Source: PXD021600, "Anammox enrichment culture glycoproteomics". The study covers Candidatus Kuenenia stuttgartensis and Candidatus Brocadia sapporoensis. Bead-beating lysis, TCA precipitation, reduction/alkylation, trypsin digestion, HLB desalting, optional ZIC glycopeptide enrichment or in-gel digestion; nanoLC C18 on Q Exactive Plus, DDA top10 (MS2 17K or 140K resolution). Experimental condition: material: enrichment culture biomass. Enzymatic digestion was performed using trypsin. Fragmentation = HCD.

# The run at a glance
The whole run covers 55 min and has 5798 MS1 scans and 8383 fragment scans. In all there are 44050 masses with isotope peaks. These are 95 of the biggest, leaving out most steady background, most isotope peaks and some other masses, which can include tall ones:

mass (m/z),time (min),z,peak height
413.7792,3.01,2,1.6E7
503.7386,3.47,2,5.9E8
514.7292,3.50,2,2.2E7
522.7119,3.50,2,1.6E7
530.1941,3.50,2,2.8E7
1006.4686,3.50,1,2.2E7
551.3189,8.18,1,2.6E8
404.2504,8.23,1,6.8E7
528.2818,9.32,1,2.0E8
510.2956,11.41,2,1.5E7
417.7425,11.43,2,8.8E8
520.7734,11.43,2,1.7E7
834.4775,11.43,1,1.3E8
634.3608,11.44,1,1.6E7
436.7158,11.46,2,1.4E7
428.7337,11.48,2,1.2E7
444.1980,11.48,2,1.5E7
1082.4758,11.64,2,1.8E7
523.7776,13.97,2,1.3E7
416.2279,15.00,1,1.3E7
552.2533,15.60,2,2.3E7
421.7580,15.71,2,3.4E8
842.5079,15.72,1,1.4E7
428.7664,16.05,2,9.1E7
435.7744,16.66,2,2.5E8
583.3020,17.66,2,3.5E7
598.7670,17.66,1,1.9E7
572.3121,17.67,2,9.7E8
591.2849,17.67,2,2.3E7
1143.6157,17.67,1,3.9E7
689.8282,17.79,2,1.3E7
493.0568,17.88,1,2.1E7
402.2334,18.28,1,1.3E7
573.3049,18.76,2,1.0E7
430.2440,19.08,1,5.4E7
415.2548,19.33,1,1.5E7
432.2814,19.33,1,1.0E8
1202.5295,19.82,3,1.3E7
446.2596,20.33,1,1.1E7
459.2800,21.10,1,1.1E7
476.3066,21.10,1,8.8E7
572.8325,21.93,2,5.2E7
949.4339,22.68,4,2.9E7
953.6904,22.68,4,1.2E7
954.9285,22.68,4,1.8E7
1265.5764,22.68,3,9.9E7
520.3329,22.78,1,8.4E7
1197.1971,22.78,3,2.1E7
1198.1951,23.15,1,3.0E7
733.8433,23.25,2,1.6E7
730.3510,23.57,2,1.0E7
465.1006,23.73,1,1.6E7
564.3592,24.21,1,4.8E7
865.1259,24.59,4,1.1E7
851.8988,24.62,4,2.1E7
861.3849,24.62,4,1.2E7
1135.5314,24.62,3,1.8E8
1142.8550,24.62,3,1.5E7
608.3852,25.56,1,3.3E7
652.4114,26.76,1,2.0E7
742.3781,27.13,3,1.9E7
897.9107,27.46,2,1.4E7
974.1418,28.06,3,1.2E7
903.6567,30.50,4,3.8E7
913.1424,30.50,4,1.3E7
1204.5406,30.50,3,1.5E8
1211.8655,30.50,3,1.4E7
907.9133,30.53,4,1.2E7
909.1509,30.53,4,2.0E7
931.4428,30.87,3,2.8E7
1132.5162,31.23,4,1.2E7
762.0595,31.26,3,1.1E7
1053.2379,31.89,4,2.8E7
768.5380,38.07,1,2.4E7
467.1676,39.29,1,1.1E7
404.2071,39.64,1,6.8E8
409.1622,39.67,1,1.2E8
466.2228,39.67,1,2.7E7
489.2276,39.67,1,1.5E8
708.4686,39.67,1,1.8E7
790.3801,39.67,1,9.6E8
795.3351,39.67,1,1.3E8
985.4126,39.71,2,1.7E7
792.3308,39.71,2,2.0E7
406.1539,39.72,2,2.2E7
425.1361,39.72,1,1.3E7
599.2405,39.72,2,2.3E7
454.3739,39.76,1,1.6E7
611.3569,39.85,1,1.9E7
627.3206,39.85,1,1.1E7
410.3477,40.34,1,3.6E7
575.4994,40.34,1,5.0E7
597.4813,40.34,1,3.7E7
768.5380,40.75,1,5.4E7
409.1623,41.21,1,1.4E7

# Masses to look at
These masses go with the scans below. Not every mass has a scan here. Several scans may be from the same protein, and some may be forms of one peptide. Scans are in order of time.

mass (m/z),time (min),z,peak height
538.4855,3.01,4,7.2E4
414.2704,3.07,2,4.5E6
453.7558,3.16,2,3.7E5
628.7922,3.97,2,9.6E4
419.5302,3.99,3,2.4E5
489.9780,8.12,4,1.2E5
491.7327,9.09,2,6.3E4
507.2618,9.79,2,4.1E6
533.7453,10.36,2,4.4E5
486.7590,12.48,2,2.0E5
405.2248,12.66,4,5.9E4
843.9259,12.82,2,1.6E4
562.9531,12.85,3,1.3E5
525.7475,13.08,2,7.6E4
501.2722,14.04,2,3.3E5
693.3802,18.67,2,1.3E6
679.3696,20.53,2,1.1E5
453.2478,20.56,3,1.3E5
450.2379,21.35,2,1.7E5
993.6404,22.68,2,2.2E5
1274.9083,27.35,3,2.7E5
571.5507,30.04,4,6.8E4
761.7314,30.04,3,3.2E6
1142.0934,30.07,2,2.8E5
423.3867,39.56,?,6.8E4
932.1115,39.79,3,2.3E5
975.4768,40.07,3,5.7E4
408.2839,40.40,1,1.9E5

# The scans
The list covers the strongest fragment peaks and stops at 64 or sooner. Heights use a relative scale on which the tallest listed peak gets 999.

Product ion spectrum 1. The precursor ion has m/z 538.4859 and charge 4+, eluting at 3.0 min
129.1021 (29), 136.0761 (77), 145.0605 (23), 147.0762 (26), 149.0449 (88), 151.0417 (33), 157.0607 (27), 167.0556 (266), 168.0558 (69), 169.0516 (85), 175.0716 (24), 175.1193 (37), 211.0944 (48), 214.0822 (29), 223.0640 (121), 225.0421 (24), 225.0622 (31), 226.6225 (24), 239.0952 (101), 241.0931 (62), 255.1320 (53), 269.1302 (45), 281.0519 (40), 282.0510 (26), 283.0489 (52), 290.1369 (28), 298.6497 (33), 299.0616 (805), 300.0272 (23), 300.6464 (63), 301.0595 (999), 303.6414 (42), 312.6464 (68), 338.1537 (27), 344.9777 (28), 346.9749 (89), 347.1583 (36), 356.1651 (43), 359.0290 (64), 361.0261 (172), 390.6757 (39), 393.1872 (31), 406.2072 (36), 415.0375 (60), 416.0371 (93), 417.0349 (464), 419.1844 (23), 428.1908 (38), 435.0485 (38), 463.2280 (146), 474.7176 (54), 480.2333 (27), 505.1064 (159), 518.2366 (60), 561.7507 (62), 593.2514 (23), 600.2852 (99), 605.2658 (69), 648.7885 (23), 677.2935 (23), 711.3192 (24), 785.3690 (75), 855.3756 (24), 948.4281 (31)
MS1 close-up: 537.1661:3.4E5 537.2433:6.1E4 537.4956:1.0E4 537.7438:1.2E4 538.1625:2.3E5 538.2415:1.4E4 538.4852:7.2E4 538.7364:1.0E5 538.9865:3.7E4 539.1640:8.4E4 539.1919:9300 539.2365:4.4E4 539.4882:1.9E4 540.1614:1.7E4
Peaks accounted for: {"175.1193": "y(1)", "406.2072": "y(4)", "463.2280": "y(5)", "600.2852": "y(6)", "300.6464": "y(6)(2+)", "785.3690": "y(8)", "393.1872": "y(8)(2+)", "948.4281": "y(9)", "474.7176": "y(9)(2+)", "518.2366": "y(10)(2+)", "561.7507": "y(11)(2+)", "605.2658": "y(12)(2+)", "648.7885": "y(13)(2+)", "677.2935": "y(14)(2+)", "480.2333": "b(4)", "269.1302": "b(5)(2+)", "312.6464": "b(6)(2+)", "711.3192": "b(7)", "356.1651": "b(7)(2+)", "855.3756": "b(9)", "428.1908": "b(9)(2+)", "303.6414": "b(6)-18(2+)", "347.1583": "b(7)-18(2+)", "390.6757": "b(8)-18(2+)", "419.1844": "b(9)-18(2+)", "593.2514": "b(13)-18(2+)", "136.0761": "imm(Y)"}
Possible sequences:
1. GERHGSSSGSSSSYGQHGSGSR	0.99
From: Hornerin (HRNR, Q86YZ3, Homo sapiens), a common contaminant

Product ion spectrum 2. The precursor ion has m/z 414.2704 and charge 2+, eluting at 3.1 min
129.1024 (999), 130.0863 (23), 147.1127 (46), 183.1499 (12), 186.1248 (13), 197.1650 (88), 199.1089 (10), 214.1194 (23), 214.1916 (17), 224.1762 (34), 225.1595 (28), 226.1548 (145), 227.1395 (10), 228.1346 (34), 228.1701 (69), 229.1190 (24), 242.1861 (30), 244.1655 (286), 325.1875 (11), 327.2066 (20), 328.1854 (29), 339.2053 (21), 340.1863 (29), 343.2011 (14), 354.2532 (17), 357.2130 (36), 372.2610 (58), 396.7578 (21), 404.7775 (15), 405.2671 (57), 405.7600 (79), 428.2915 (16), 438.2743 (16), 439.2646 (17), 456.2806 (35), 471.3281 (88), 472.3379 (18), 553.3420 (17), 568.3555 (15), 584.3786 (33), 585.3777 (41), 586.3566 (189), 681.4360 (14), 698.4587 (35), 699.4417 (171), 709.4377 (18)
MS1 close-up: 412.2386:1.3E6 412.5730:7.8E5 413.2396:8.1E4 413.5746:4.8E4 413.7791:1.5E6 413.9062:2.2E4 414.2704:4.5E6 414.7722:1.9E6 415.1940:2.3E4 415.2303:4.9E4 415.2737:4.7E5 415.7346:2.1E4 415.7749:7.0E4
Peaks accounted for: {"147.1127": "y(1)", "244.1655": "y(2)", "372.2610": "y(3)", "471.3281": "y(4)", "586.3566": "y(5)", "699.4417": "y(6)", "242.1861": "b(2)", "357.2130": "b(3)", "456.2806": "b(4)", "584.3786": "b(5)", "681.4360": "b(6)", "129.1024": "y(1)-18", "130.0863": "y(1)-17", "226.1548": "y(2)-18", "227.1395": "y(2)-17", "224.1762": "b(2)-18", "225.1595": "b(2)-17", "339.2053": "b(3)-18", "340.1863": "b(3)-17", "438.2743": "b(4)-18", "214.1916": "a(2)", "405.2671": "precursor-18(2+)", "405.7600": "precursor-17(2+)", "228.1701": "internal-VK", "229.1190": "internal-LD", "328.1854": "internal-LDV"}
Possible sequences:
1. KLDVKPK	0.95
From: Big-1 domain-containing protein (BIY37_03840, A0A1V6M1Q8)

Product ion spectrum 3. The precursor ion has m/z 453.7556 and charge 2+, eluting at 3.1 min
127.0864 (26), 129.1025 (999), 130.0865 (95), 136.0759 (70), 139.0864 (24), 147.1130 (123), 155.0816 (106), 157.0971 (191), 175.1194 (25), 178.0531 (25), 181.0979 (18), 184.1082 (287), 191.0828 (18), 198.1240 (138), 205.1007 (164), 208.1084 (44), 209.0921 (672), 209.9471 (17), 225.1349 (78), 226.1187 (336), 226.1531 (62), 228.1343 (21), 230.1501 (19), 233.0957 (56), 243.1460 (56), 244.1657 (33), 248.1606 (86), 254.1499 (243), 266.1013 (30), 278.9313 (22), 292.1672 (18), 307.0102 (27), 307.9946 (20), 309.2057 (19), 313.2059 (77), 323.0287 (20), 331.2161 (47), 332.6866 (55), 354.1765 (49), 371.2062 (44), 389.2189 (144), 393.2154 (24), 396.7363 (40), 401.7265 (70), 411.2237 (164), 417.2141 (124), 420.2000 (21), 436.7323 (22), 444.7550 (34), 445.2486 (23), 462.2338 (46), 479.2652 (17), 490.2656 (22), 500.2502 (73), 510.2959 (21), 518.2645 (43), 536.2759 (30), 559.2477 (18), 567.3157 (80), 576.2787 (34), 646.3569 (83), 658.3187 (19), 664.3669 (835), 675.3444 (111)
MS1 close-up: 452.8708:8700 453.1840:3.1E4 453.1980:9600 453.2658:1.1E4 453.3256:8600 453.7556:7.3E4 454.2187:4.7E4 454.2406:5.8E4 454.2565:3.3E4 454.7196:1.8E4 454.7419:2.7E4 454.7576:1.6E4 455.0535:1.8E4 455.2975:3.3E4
Peaks accounted for: {"147.1130": "y(1)", "248.1606": "y(2)", "411.2237": "y(3)", "510.2959": "y(4)", "567.3157": "y(5)", "664.3669": "y(6)", "332.6866": "y(6)(2+)", "396.7363": "y(7)(2+)", "243.1460": "b(2)", "129.1025": "y(1)-18", "130.0865": "y(1)-17", "230.1501": "y(2)-18", "393.2154": "y(3)-18", "646.3569": "y(6)-18", "225.1349": "b(2)-18", "226.1187": "b(2)-17", "479.2652": "b(5)-17", "444.7550": "precursor-18(2+)", "445.2486": "precursor-17(2+)", "254.1499": "internal-PGV", "417.2141": "internal-PGVY", "518.2645": "internal-PGVYT", "136.0759": "imm(Y)"}
Possible sequences:
1. NKPGVYTK	0.99
From: Trypsin (P00761, Sus scrofa), a common contaminant

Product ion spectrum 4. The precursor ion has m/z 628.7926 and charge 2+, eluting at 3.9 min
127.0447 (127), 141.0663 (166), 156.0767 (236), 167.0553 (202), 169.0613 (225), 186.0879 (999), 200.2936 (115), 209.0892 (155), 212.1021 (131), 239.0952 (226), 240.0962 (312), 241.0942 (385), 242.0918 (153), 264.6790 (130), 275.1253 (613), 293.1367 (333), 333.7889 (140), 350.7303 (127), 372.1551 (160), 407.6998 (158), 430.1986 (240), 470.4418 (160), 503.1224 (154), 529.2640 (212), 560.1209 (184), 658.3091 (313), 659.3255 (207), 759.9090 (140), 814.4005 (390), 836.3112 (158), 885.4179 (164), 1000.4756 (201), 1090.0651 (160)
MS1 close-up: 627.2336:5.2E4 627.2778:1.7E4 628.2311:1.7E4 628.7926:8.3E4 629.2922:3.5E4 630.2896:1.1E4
Peaks accounted for: {"156.0767": "y(1)", "293.1367": "y(2)", "430.1986": "y(3)", "529.2640": "y(4)", "658.3091": "y(5)", "814.4005": "y(7)", "407.6998": "y(7)(2+)", "885.4179": "y(8)", "1000.4756": "y(9)", "186.0879": "b(2)", "372.1551": "b(4)", "275.1253": "y(2)-18", "169.0613": "b(2)-17", "240.0962": "b(3)-17"}
Possible sequences:
1. ANADAGVEVHHH	0.99
From: Hydroxylamine oxidoreductase (BIY37_00135, A0A1V6M3P3)

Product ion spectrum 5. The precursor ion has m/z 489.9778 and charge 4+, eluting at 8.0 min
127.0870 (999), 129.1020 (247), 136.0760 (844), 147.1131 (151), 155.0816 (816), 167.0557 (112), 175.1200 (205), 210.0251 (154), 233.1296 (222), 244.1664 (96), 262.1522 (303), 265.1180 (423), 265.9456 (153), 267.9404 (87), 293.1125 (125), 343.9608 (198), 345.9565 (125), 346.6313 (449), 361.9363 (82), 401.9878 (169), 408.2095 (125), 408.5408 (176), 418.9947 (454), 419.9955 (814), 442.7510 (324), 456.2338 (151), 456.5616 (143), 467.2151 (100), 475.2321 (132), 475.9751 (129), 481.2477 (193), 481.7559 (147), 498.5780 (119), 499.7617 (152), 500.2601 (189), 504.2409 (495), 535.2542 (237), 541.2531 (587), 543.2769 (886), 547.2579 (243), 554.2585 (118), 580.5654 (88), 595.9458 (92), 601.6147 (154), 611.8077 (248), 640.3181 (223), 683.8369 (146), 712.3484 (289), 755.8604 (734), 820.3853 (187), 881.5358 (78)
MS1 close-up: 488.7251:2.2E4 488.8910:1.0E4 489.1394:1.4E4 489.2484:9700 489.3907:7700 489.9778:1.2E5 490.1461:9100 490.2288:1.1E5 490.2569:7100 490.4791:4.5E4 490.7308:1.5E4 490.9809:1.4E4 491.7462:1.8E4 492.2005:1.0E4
Peaks accounted for: {"175.1200": "y(1)", "262.1522": "y(2)", "499.7617": "y(9)(2+)", "543.2769": "y(10)(2+)", "611.8077": "y(11)(2+)", "408.2095": "y(11)(3+)", "640.3181": "y(12)(2+)", "683.8369": "y(13)(2+)", "712.3484": "y(14)(2+)", "475.2321": "y(14)(3+)", "755.8604": "y(15)(2+)", "504.2409": "y(15)(3+)", "820.3853": "y(16)(2+)", "547.2579": "y(16)(3+)", "601.6147": "y(17)(3+)", "155.0816": "b(2)", "127.0870": "a(2)", "265.1180": "internal-YE-28", "293.1125": "internal-YE", "136.0760": "imm(Y)", "408.5408": "y(11)(3+)+i", "500.2601": "y(9)(2+)+i"}
Possible sequences:
1. GPYESGSGHSSGLGHRESR	0.98
From: Hornerin (HRNR, Q86YZ3, Homo sapiens), a common contaminant

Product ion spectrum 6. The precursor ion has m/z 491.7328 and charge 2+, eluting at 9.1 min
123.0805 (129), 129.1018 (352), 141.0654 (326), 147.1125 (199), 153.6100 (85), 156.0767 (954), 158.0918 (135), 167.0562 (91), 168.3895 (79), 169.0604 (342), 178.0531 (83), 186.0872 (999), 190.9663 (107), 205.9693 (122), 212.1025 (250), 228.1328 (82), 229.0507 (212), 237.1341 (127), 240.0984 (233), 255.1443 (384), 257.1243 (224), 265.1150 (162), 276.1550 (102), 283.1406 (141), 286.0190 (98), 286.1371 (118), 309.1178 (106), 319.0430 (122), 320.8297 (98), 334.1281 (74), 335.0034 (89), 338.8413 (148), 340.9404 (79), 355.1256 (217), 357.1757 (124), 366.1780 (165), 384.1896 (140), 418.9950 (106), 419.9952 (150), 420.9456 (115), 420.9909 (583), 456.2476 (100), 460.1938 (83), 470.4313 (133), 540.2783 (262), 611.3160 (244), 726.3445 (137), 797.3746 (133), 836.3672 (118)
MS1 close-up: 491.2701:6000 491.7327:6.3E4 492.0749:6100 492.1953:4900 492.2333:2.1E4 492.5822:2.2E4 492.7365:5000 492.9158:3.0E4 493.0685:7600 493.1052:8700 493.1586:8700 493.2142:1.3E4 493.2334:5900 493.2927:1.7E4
Relative to scan 4, the neutral mass is about 274.12 Da lighter. Shared peaks include that scan's b(2) and y(1). Shifted by that mass: scan 4's y(4) to 255.1443 (y(2) here), y(5) to 384.1896 (y(3) here), y(7) to 540.2783 (y(5) here), y(9) to 726.3445 (y(7) here).
Peaks accounted for: {"156.0767": "y(1)", "255.1443": "y(2)", "384.1896": "y(3)", "540.2783": "y(5)", "611.3160": "y(6)", "726.3445": "y(7)", "797.3746": "y(8)", "186.0872": "b(2)", "257.1243": "b(3)", "237.1341": "y(2)-18", "366.1780": "y(3)-18", "169.0604": "b(2)-17", "240.0984": "b(3)-17", "355.1256": "b(4)-17", "158.0918": "a(2)", "228.1328": "internal-AGV", "286.1371": "internal-GVE", "357.1757": "internal-AGVE"}
Possible sequences:
1. ANADAGVEVH	0.99
From: Hydroxylamine oxidoreductase (BIY37_00135, A0A1V6M3P3)

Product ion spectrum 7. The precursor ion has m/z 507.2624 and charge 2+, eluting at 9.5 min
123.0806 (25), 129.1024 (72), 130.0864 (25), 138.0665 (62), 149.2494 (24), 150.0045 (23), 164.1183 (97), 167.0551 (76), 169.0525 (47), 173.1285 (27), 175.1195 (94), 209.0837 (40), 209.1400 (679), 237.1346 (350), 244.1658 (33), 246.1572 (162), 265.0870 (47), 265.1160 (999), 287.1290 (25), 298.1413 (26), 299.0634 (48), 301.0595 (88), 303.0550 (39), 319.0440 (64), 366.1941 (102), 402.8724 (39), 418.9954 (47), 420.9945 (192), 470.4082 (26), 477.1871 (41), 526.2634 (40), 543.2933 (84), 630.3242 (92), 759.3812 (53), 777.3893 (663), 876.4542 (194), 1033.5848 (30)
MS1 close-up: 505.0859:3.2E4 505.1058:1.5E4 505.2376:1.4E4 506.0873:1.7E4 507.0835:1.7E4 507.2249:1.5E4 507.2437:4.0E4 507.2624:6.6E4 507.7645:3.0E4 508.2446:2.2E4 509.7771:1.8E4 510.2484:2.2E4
Peaks accounted for: {"175.1195": "y(1)", "246.1572": "y(2)", "543.2933": "y(5)", "630.3242": "y(6)", "777.3893": "y(7)", "876.4542": "y(8)", "237.1346": "b(2)", "526.2634": "y(5)-17", "759.3812": "y(7)-18", "366.1941": "b(3)-18", "209.1400": "a(2)", "298.1413": "internal-PAE"}
Possible sequences:
1. HVFSPAEAR	0.99
From: Hydroxylamine oxidoreductase (BIY37_00135, A0A1V6M3P3)

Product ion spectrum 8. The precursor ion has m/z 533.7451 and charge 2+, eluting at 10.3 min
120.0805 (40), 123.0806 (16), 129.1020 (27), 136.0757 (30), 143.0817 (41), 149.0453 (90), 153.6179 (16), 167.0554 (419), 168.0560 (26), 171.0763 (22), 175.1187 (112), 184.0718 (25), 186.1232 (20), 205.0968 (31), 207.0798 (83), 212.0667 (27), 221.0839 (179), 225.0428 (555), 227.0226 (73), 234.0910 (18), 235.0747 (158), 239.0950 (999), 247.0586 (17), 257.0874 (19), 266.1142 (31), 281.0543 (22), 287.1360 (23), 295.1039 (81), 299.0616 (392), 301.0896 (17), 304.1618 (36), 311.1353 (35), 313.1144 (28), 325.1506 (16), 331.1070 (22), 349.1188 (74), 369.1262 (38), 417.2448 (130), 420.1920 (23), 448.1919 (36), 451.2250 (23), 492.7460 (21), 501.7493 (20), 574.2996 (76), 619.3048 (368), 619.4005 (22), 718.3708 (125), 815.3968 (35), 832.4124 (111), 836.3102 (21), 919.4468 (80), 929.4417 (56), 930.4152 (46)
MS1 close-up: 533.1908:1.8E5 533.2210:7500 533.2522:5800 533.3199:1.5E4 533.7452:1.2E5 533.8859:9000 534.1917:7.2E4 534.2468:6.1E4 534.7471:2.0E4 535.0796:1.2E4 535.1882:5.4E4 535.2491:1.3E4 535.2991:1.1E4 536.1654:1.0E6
Peaks accounted for: {"175.1187": "y(1)", "304.1618": "y(2)", "619.3048": "y(5)", "718.3708": "y(6)", "832.4124": "y(7)", "919.4468": "y(8)", "235.0747": "b(2)", "349.1188": "b(3)", "287.1360": "y(2)-17", "815.3968": "y(7)-17", "451.2250": "y(8)-18(2+)", "171.0763": "b(2)-64", "331.1070": "b(3)-18", "207.0798": "a(2)", "501.7493": "precursor-64(2+)"}
Possible sequences:
1. M[+15.9949]SNVTDVER	0.99
From: a variant or close relative of Hydrazine dehydrogenase (kustc0694, Q1PW30, Kuenenia stuttgartiensis)

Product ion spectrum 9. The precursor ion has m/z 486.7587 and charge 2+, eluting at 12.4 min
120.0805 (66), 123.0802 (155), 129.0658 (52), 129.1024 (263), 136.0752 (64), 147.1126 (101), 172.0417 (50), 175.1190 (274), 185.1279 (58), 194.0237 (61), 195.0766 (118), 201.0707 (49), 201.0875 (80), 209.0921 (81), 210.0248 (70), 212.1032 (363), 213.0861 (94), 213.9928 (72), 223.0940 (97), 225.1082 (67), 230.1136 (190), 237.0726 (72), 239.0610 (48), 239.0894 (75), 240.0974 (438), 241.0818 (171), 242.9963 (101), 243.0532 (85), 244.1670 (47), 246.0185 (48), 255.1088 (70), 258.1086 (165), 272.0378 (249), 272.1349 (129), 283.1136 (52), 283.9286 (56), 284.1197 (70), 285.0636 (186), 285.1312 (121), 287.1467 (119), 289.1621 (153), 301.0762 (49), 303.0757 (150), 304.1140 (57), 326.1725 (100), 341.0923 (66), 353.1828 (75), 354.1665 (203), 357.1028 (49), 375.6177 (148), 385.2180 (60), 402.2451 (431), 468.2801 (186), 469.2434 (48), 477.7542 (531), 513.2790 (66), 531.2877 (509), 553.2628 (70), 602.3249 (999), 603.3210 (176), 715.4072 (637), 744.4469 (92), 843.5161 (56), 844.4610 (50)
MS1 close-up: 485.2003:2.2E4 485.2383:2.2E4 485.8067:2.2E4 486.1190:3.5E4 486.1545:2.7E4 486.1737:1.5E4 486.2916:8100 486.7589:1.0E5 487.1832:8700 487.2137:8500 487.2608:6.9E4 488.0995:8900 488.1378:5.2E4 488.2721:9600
Peaks accounted for: {"175.1190": "y(1)", "289.1621": "y(2)", "402.2451": "y(3)", "531.2877": "y(4)", "602.3249": "y(5)", "715.4072": "y(6)", "258.1086": "b(2)", "272.1349": "y(2)-17", "385.2180": "y(3)-17", "513.2790": "y(4)-18", "240.0974": "b(2)-18", "241.0818": "b(2)-17", "353.1828": "b(3)-18", "354.1665": "b(3)-17", "553.2628": "b(5)-18", "230.1136": "a(2)", "477.7542": "precursor-18(2+)", "185.1279": "internal-IA", "201.0875": "internal-AE"}
Possible sequences:
1. QEIAEINR	0.99
From: Keratin, type II cytoskeletal 6A (KRT6A, P02538, Homo sapiens) (or a close relative), a common contaminant

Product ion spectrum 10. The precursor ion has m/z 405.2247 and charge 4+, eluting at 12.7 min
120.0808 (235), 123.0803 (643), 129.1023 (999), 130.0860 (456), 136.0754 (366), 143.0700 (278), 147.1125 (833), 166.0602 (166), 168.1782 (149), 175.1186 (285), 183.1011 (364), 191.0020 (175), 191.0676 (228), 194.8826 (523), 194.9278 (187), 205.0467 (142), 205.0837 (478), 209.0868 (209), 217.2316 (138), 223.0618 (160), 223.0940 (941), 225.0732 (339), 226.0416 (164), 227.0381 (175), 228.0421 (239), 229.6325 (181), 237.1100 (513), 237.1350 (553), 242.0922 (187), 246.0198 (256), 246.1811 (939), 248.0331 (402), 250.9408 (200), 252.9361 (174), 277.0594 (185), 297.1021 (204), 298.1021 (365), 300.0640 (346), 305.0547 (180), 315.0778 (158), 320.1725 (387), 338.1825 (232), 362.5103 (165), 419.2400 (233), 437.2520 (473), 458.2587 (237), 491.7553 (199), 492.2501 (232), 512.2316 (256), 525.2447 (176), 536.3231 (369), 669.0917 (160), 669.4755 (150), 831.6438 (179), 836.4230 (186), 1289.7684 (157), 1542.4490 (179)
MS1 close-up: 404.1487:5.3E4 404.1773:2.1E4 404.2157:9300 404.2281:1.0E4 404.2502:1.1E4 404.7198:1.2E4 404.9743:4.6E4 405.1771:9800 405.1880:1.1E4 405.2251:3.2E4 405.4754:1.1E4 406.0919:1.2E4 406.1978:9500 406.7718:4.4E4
Peaks accounted for: {"147.1125": "y(1)", "246.1811": "y(2)", "458.2587": "y(4)", "229.6325": "y(4)(2+)", "491.7553": "y(9)(2+)", "237.1350": "b(2)", "338.1825": "b(3)", "437.2520": "b(4)", "536.3231": "b(5)", "129.1023": "y(1)-18", "130.0860": "y(1)-17", "320.1725": "b(3)-18", "419.2400": "b(4)-18"}
Possible sequences:
1. VHTVVVSTQHAPDVK selected as M+1	0.99
From: S-adenosylmethionine synthase (metK, A0A1V6M3C9)

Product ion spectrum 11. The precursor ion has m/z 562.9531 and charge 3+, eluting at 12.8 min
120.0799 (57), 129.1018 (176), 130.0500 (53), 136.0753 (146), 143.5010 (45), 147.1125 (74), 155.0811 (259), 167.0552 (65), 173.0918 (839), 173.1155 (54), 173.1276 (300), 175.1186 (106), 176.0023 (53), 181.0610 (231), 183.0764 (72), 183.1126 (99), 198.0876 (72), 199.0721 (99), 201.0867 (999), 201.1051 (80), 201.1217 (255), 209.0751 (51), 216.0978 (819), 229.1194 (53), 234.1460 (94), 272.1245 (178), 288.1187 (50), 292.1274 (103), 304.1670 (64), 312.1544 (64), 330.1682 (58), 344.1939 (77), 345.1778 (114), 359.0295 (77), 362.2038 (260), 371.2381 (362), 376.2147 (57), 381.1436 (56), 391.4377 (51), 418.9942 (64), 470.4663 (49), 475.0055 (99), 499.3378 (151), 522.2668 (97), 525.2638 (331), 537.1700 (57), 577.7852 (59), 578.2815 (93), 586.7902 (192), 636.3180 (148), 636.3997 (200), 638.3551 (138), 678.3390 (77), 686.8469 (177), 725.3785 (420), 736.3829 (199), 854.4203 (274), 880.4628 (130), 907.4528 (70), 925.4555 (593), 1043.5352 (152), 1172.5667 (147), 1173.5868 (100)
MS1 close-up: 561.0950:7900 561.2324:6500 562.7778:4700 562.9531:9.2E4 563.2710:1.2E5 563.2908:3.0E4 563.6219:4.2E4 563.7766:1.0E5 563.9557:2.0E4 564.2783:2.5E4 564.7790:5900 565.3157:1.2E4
Peaks accounted for: {"175.1186": "y(1)", "371.2381": "y(3)", "499.3378": "y(4)", "636.3997": "y(5)", "376.2147": "y(6)(2+)", "880.4628": "y(7)", "1043.5352": "y(8)", "522.2668": "y(8)(2+)", "1172.5667": "y(9)", "586.7902": "y(9)(2+)", "636.3180": "y(10)(2+)", "686.8469": "y(11)(2+)", "736.3829": "y(12)(2+)", "216.0978": "b(2)", "577.7852": "y(9)-18(2+)", "578.2815": "y(9)-17(2+)", "678.3390": "y(11)-17(2+)", "198.0876": "b(2)-18", "199.0721": "b(2)-17", "312.1544": "internal-TVE-18", "330.1682": "internal-TVE", "136.0753": "imm(Y)"}
Possible sequences:
1. SQVTVEYEDHKPVR	0.99
From: S-adenosylmethionine synthase (metK, A0A1V6M3C9)

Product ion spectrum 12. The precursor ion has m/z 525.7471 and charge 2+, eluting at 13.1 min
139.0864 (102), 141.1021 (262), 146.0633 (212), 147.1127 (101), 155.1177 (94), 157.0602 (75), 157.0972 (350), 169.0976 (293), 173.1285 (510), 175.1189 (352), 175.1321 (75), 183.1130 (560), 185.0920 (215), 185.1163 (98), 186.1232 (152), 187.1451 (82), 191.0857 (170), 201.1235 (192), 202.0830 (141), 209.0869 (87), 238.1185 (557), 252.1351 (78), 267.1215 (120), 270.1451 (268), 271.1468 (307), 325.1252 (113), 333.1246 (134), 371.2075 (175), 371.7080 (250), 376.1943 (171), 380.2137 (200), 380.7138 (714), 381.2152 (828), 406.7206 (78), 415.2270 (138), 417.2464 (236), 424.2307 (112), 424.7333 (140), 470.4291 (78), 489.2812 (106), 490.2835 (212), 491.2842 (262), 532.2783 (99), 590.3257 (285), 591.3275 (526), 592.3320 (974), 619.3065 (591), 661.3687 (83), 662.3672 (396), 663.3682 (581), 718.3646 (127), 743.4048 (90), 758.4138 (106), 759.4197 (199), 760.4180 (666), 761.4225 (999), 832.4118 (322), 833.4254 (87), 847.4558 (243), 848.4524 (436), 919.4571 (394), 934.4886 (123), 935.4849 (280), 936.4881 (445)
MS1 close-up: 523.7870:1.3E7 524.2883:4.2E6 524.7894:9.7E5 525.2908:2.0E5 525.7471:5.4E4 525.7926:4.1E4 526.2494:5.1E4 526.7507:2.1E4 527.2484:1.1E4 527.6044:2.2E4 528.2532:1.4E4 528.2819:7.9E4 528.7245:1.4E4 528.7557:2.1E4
Against scan 8, the neutral mass is about 16.00 Da lighter. Shared peaks include scan 8's y(1), y(5), y(6), y(7) and y(8). Shifted by that mass: scan 8's b(3) to 333.1246.
Peaks accounted for: {"175.1189": "y(1)", "619.3065": "y(5)", "718.3646": "y(6)", "832.4118": "y(7)", "919.4571": "y(8)", "333.1246": "b(3)", "191.0857": "a(2)"}
Possible sequences:
1. MSNVTDVER	0.90
From: a variant or close relative of Hydrazine dehydrogenase (kustc0694, Q1PW30, Kuenenia stuttgartiensis)

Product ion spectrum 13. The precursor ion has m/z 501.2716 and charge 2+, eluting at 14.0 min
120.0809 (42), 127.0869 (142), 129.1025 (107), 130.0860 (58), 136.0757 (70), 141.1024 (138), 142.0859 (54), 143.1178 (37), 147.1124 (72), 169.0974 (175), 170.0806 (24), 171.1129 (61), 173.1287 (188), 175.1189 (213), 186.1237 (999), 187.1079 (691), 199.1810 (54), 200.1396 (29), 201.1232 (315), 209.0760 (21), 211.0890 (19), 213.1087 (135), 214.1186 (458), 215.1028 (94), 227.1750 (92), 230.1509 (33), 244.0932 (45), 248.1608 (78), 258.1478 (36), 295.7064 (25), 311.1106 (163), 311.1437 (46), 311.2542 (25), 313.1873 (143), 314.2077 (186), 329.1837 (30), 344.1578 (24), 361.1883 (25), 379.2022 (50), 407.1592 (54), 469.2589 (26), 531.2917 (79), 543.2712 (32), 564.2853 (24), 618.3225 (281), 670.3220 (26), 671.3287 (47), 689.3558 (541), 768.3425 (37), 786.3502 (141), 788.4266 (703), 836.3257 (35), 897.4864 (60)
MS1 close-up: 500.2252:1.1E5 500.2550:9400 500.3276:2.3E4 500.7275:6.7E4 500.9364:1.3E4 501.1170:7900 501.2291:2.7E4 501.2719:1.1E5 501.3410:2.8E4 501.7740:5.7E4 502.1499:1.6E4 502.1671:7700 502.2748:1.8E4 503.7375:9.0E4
Peaks accounted for: {"175.1189": "y(1)", "361.1883": "y(3)", "531.2917": "y(5)", "618.3225": "y(6)", "689.3558": "y(7)", "788.4266": "y(8)", "214.1186": "b(2)", "313.1873": "b(3)", "344.1578": "y(3)-17", "186.1237": "a(2)", "143.1178": "internal-VA-28", "171.1129": "internal-VA", "329.1837": "internal-ASGL"}
Possible sequences:
1. NVVASGLADR	0.99
From: S-adenosylmethionine synthase (metK, A0A1V6M3C9)

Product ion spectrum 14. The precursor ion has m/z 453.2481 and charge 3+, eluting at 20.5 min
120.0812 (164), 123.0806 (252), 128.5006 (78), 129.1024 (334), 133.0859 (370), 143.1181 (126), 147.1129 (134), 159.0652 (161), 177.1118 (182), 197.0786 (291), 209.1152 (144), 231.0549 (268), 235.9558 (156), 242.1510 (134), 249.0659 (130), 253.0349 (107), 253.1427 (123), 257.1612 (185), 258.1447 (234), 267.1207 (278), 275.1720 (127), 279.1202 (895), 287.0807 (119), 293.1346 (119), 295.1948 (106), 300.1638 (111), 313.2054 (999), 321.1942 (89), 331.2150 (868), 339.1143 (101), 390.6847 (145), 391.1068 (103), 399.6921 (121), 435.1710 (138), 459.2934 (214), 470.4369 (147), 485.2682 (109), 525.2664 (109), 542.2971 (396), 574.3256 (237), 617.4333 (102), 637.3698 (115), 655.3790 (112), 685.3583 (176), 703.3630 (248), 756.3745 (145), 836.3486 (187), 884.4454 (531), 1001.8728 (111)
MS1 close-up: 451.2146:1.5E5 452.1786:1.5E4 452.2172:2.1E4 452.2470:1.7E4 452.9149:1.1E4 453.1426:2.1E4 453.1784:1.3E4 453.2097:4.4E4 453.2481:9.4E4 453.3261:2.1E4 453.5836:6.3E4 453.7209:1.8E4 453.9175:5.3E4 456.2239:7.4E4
Peaks accounted for: {"147.1129": "y(1)", "275.1720": "y(2)", "459.2934": "y(4)", "574.3256": "y(5)", "703.3630": "y(6)", "485.2682": "b(4)", "542.2971": "b(5)", "655.3790": "b(6)", "129.1024": "y(1)-18", "257.1612": "y(2)-18", "258.1447": "y(2)-17", "685.3583": "y(6)-18", "525.2664": "b(5)-17", "637.3698": "b(6)-18"}
Possible sequences:
1. NKLEGLEDALQK	0.98
From: Keratin, type II cytoskeletal 6A (KRT6A, P02538, Homo sapiens) (or a close relative), a common contaminant

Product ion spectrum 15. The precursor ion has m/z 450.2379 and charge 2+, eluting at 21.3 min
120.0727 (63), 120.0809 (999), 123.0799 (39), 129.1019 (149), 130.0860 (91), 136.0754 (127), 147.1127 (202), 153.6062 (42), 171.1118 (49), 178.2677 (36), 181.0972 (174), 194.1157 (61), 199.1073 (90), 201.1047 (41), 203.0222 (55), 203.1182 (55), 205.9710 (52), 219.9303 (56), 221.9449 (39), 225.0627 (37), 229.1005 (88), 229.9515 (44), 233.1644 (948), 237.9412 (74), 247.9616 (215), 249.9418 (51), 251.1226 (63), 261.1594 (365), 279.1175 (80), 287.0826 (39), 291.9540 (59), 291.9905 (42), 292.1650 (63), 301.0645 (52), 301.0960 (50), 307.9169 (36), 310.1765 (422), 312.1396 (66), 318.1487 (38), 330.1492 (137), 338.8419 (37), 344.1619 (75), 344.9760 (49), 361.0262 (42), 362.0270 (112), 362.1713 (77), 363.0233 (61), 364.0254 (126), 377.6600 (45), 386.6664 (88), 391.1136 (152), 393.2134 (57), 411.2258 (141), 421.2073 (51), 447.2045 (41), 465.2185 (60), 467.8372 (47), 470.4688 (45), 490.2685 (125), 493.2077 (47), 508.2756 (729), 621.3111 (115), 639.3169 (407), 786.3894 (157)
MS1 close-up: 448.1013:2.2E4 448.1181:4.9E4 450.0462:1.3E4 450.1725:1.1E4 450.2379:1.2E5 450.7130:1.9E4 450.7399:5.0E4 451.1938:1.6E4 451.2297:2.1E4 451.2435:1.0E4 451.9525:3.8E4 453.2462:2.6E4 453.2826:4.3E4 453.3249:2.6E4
Peaks accounted for: {"147.1127": "y(1)", "310.1765": "y(2)", "411.2258": "y(3)", "508.2756": "y(4)", "639.3169": "y(5)", "786.3894": "y(6)", "261.1594": "b(2)", "129.1019": "y(1)-18", "130.0860": "y(1)-17", "292.1650": "y(2)-18", "393.2134": "y(3)-18", "490.2685": "y(4)-18", "621.3111": "y(5)-18", "233.1644": "a(2)", "171.1118": "internal-PT-28", "181.0972": "internal-PT-18", "199.1073": "internal-PT", "201.1047": "internal-MP-28", "229.1005": "internal-MP", "251.1226": "internal-FM-28", "279.1175": "internal-FM", "312.1396": "internal-MPT-18", "330.1492": "internal-MPT", "344.1619": "internal-PTY-18", "362.1713": "internal-PTY", "493.2077": "internal-MPTY", "120.0809": "imm(F)", "136.0754": "imm(Y)"}
Possible sequences:
1. LFMPTYK	0.98
From: Hydroxylamine oxidoreductase (BIY37_00135, A0A1V6M3P3)

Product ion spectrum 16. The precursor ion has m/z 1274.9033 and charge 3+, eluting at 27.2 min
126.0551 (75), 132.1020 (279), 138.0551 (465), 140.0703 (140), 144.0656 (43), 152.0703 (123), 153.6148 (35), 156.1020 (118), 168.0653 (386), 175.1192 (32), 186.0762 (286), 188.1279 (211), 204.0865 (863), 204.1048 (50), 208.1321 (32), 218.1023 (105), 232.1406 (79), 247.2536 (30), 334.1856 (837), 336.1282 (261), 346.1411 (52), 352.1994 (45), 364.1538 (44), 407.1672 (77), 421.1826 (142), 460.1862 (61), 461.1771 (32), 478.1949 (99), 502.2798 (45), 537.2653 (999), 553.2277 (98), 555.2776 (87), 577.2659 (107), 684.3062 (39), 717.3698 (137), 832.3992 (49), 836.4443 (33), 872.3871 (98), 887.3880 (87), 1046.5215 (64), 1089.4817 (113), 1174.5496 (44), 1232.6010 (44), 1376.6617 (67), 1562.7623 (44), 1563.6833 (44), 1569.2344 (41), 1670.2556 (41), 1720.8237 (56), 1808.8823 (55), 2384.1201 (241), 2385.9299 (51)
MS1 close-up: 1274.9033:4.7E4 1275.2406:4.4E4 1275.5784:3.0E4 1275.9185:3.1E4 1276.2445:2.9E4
Peaks accounted for: -
Possible sequences: unidentified

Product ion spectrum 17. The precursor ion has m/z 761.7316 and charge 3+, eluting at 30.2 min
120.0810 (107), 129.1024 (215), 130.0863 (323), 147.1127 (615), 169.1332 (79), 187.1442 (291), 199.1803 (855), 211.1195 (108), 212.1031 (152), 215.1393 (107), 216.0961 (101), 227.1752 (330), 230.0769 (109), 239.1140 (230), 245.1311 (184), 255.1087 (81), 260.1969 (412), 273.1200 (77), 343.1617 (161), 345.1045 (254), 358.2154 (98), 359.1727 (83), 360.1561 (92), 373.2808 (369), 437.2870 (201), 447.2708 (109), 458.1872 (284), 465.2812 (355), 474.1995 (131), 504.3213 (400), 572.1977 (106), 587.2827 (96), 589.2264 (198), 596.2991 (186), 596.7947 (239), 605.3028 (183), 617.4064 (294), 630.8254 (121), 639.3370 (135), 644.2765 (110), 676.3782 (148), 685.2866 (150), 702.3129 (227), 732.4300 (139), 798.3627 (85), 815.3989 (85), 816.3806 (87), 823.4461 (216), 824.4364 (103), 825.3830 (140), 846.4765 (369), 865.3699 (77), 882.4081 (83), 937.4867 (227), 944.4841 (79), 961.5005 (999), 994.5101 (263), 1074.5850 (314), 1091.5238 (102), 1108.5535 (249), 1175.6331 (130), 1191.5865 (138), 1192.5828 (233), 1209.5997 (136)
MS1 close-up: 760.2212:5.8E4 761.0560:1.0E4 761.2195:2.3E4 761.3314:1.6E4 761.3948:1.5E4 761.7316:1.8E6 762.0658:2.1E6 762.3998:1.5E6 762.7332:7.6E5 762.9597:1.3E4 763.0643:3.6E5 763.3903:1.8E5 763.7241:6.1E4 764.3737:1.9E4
Peaks accounted for: {"147.1127": "y(1)", "260.1969": "y(2)", "373.2808": "y(3)", "187.1442": "y(3)(2+)", "504.3213": "y(4)", "617.4064": "y(5)", "732.4300": "y(6)", "846.4765": "y(7)", "961.5005": "y(8)", "1074.5850": "y(9)", "1175.6331": "y(10)", "227.1752": "b(2)", "465.2812": "b(4)", "676.3782": "b(6)", "823.4461": "b(7)", "937.4867": "b(8)", "994.5101": "b(9)", "1108.5535": "b(10)", "1209.5997": "b(11)", "605.3028": "b(11)(2+)", "129.1024": "y(1)-18", "130.0863": "y(1)-17", "944.4841": "y(8)-17", "447.2708": "b(4)-18", "1091.5238": "b(10)-17", "1191.5865": "b(11)-18", "1192.5828": "b(11)-17", "596.2991": "b(11)-18(2+)", "596.7947": "b(11)-17(2+)", "825.3830": "b(15)-17(2+)", "199.1803": "a(2)", "437.2870": "a(4)", "211.1195": "internal-TH-28", "212.1031": "internal-PN", "215.1393": "internal-IT", "216.0961": "internal-NT", "230.0769": "internal-DN", "239.1140": "internal-TH", "245.1311": "internal-IM", "255.1087": "internal-GNT-18", "273.1200": "internal-GNT", "343.1617": "internal-LDN", "345.1045": "internal-DND", "358.2154": "internal-IML", "359.1727": "internal-PNF", "360.1561": "internal-DIM", "458.1872": "internal-LDND", "474.1995": "internal-NDIM", "644.2765": "internal-PNFNGN", "120.0810": "imm(F)"}
Possible sequences:
1. IITHPNFNGNTLDNDIMLIK	0.99
From: Trypsin (P00761, Sus scrofa), a common contaminant

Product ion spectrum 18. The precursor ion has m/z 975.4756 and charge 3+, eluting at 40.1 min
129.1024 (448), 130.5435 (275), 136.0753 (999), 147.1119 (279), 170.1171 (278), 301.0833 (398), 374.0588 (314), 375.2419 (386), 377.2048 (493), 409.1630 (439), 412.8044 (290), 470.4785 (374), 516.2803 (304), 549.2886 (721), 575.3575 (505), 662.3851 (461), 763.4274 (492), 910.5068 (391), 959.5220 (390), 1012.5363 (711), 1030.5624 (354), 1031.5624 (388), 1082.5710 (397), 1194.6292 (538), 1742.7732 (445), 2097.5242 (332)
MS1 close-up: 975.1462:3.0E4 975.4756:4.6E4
Peaks accounted for: {"147.1119": "y(1)", "377.2048": "y(3)", "549.2886": "y(5)", "662.3851": "y(6)", "763.4274": "y(7)", "1082.5710": "y(10)", "129.1024": "y(1)-18", "136.0753": "imm(Y)"}
Possible sequences:
1. KHVTISPAEAYTDEN[+0.9840]GQATFTITATEK	0.55
2. other	0.45
From: Big-1 domain-containing protein (BIY37_03840, A0A1V6M1Q8), if the peptide is right

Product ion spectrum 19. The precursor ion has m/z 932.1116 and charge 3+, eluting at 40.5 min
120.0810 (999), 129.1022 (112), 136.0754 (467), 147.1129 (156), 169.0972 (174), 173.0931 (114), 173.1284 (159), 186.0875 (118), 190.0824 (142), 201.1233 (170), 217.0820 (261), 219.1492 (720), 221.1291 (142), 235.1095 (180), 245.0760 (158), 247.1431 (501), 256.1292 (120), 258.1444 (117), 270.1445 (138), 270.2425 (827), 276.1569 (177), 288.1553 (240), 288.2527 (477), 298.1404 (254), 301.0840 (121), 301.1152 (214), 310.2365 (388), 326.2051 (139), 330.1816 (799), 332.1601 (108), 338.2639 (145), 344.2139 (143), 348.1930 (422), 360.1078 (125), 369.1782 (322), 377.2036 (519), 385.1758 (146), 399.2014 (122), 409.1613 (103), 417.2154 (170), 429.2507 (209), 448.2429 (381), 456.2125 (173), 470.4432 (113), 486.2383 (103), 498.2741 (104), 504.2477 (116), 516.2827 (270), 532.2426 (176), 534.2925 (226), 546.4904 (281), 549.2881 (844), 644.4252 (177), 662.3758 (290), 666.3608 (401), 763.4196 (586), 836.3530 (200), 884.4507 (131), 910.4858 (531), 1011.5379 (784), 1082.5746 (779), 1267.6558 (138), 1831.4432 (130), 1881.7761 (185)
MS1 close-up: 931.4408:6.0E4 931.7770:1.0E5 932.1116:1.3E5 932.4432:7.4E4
Peaks accounted for: -
Possible sequences: unassigned

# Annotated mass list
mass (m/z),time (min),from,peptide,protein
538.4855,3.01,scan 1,GERHGSSSGSSSSYGQHGSGSR,"HRNR of Homo sapiens, a contaminant"
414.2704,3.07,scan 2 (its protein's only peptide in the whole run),KLDVKPK,Big-1 domain-containing protein (A0A1V6M1Q8) (rests on one peptide)
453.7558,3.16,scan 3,NKPGVYTK,"Trypsin (P00761) of Sus scrofa, a contaminant"
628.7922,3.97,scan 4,ANADAGVEVHHH,Hydroxylamine oxidoreductase (A0A1V6M3P3)
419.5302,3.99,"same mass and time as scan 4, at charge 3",ANADAGVEVHHH,Hydroxylamine oxidoreductase (A0A1V6M3P3)
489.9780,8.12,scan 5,GPYESGSGHSSGLGHRESR,"HRNR of Homo sapiens, a contaminant"
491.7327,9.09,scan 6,ANADAGVEVH,Hydroxylamine oxidoreductase (A0A1V6M3P3)
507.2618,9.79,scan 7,HVFSPAEAR,Hydroxylamine oxidoreductase (A0A1V6M3P3)
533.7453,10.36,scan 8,M[+15.9949]SNVTDVER,a variant or close relative of kustc0694
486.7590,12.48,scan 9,QEIAEINR,"KRT6A of Homo sapiens (or a close relative), a contaminant"
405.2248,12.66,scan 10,VHTVVVSTQHAPDVK selected as M+1,metK
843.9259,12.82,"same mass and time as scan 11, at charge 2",SQVTVEYEDHKPVR,metK
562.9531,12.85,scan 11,SQVTVEYEDHKPVR,metK
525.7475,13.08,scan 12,MSNVTDVER,a variant or close relative of kustc0694
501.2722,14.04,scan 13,NVVASGLADR,metK
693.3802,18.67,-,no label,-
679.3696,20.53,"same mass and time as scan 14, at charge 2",NKLEGLEDALQK,"KRT6A of Homo sapiens (or a close relative), a contaminant"
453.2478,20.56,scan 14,NKLEGLEDALQK,"KRT6A of Homo sapiens (or a close relative), a contaminant"
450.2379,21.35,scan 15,LFMPTYK,Hydroxylamine oxidoreductase (A0A1V6M3P3)
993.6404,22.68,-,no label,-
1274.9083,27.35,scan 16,no label,-
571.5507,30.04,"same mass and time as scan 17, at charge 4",IITHPNFNGNTLDNDIMLIK,"Trypsin (P00761) of Sus scrofa, a contaminant"
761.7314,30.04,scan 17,IITHPNFNGNTLDNDIMLIK,"Trypsin (P00761) of Sus scrofa, a contaminant"
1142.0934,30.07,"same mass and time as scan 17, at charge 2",IITHPNFNGNTLDNDIMLIK,"Trypsin (P00761) of Sus scrofa, a contaminant"
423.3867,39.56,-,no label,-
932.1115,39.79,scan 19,no label,-
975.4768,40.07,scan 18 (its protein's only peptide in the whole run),KHVTISPAEAYTDEN[+0.9840]GQATFTITATEK (uncertain),"Big-1 domain-containing protein (A0A1V6M1Q8), if the peptide is right (rests on one peptide)"
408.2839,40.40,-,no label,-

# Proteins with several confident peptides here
- Scans 1 and 5: 2 peptides of Hornerin (HRNR, Q86YZ3, Homo sapiens), a common contaminant. These scans cover residues 1038-1056 and 1440-1461 of its 2850 residues.
- Scans 3 and 17: 2 peptides of Trypsin (P00761, Sus scrofa), a common contaminant. These scans cover residues 78-97 and 209-216 of its 231 residues.
- Scans 4, 6, 7 and 15: 4 peptides of Hydroxylamine oxidoreductase (BIY37_00135, A0A1V6M3P3). These scans cover residues 169-175, 239-247 and 524-535 of its 535 residues.
- Scans 9 and 14: 2 peptides of Keratin, type II cytoskeletal 6A (KRT6A, P02538, Homo sapiens), a common contaminant. These scans cover residues 379-386 and 425-436 of its 564 residues.
- Scans 10, 11 and 13: 3 peptides of S-adenosylmethionine synthase (metK, A0A1V6M3C9). These scans cover residues 171-199 and 289-298 of its 389 residues.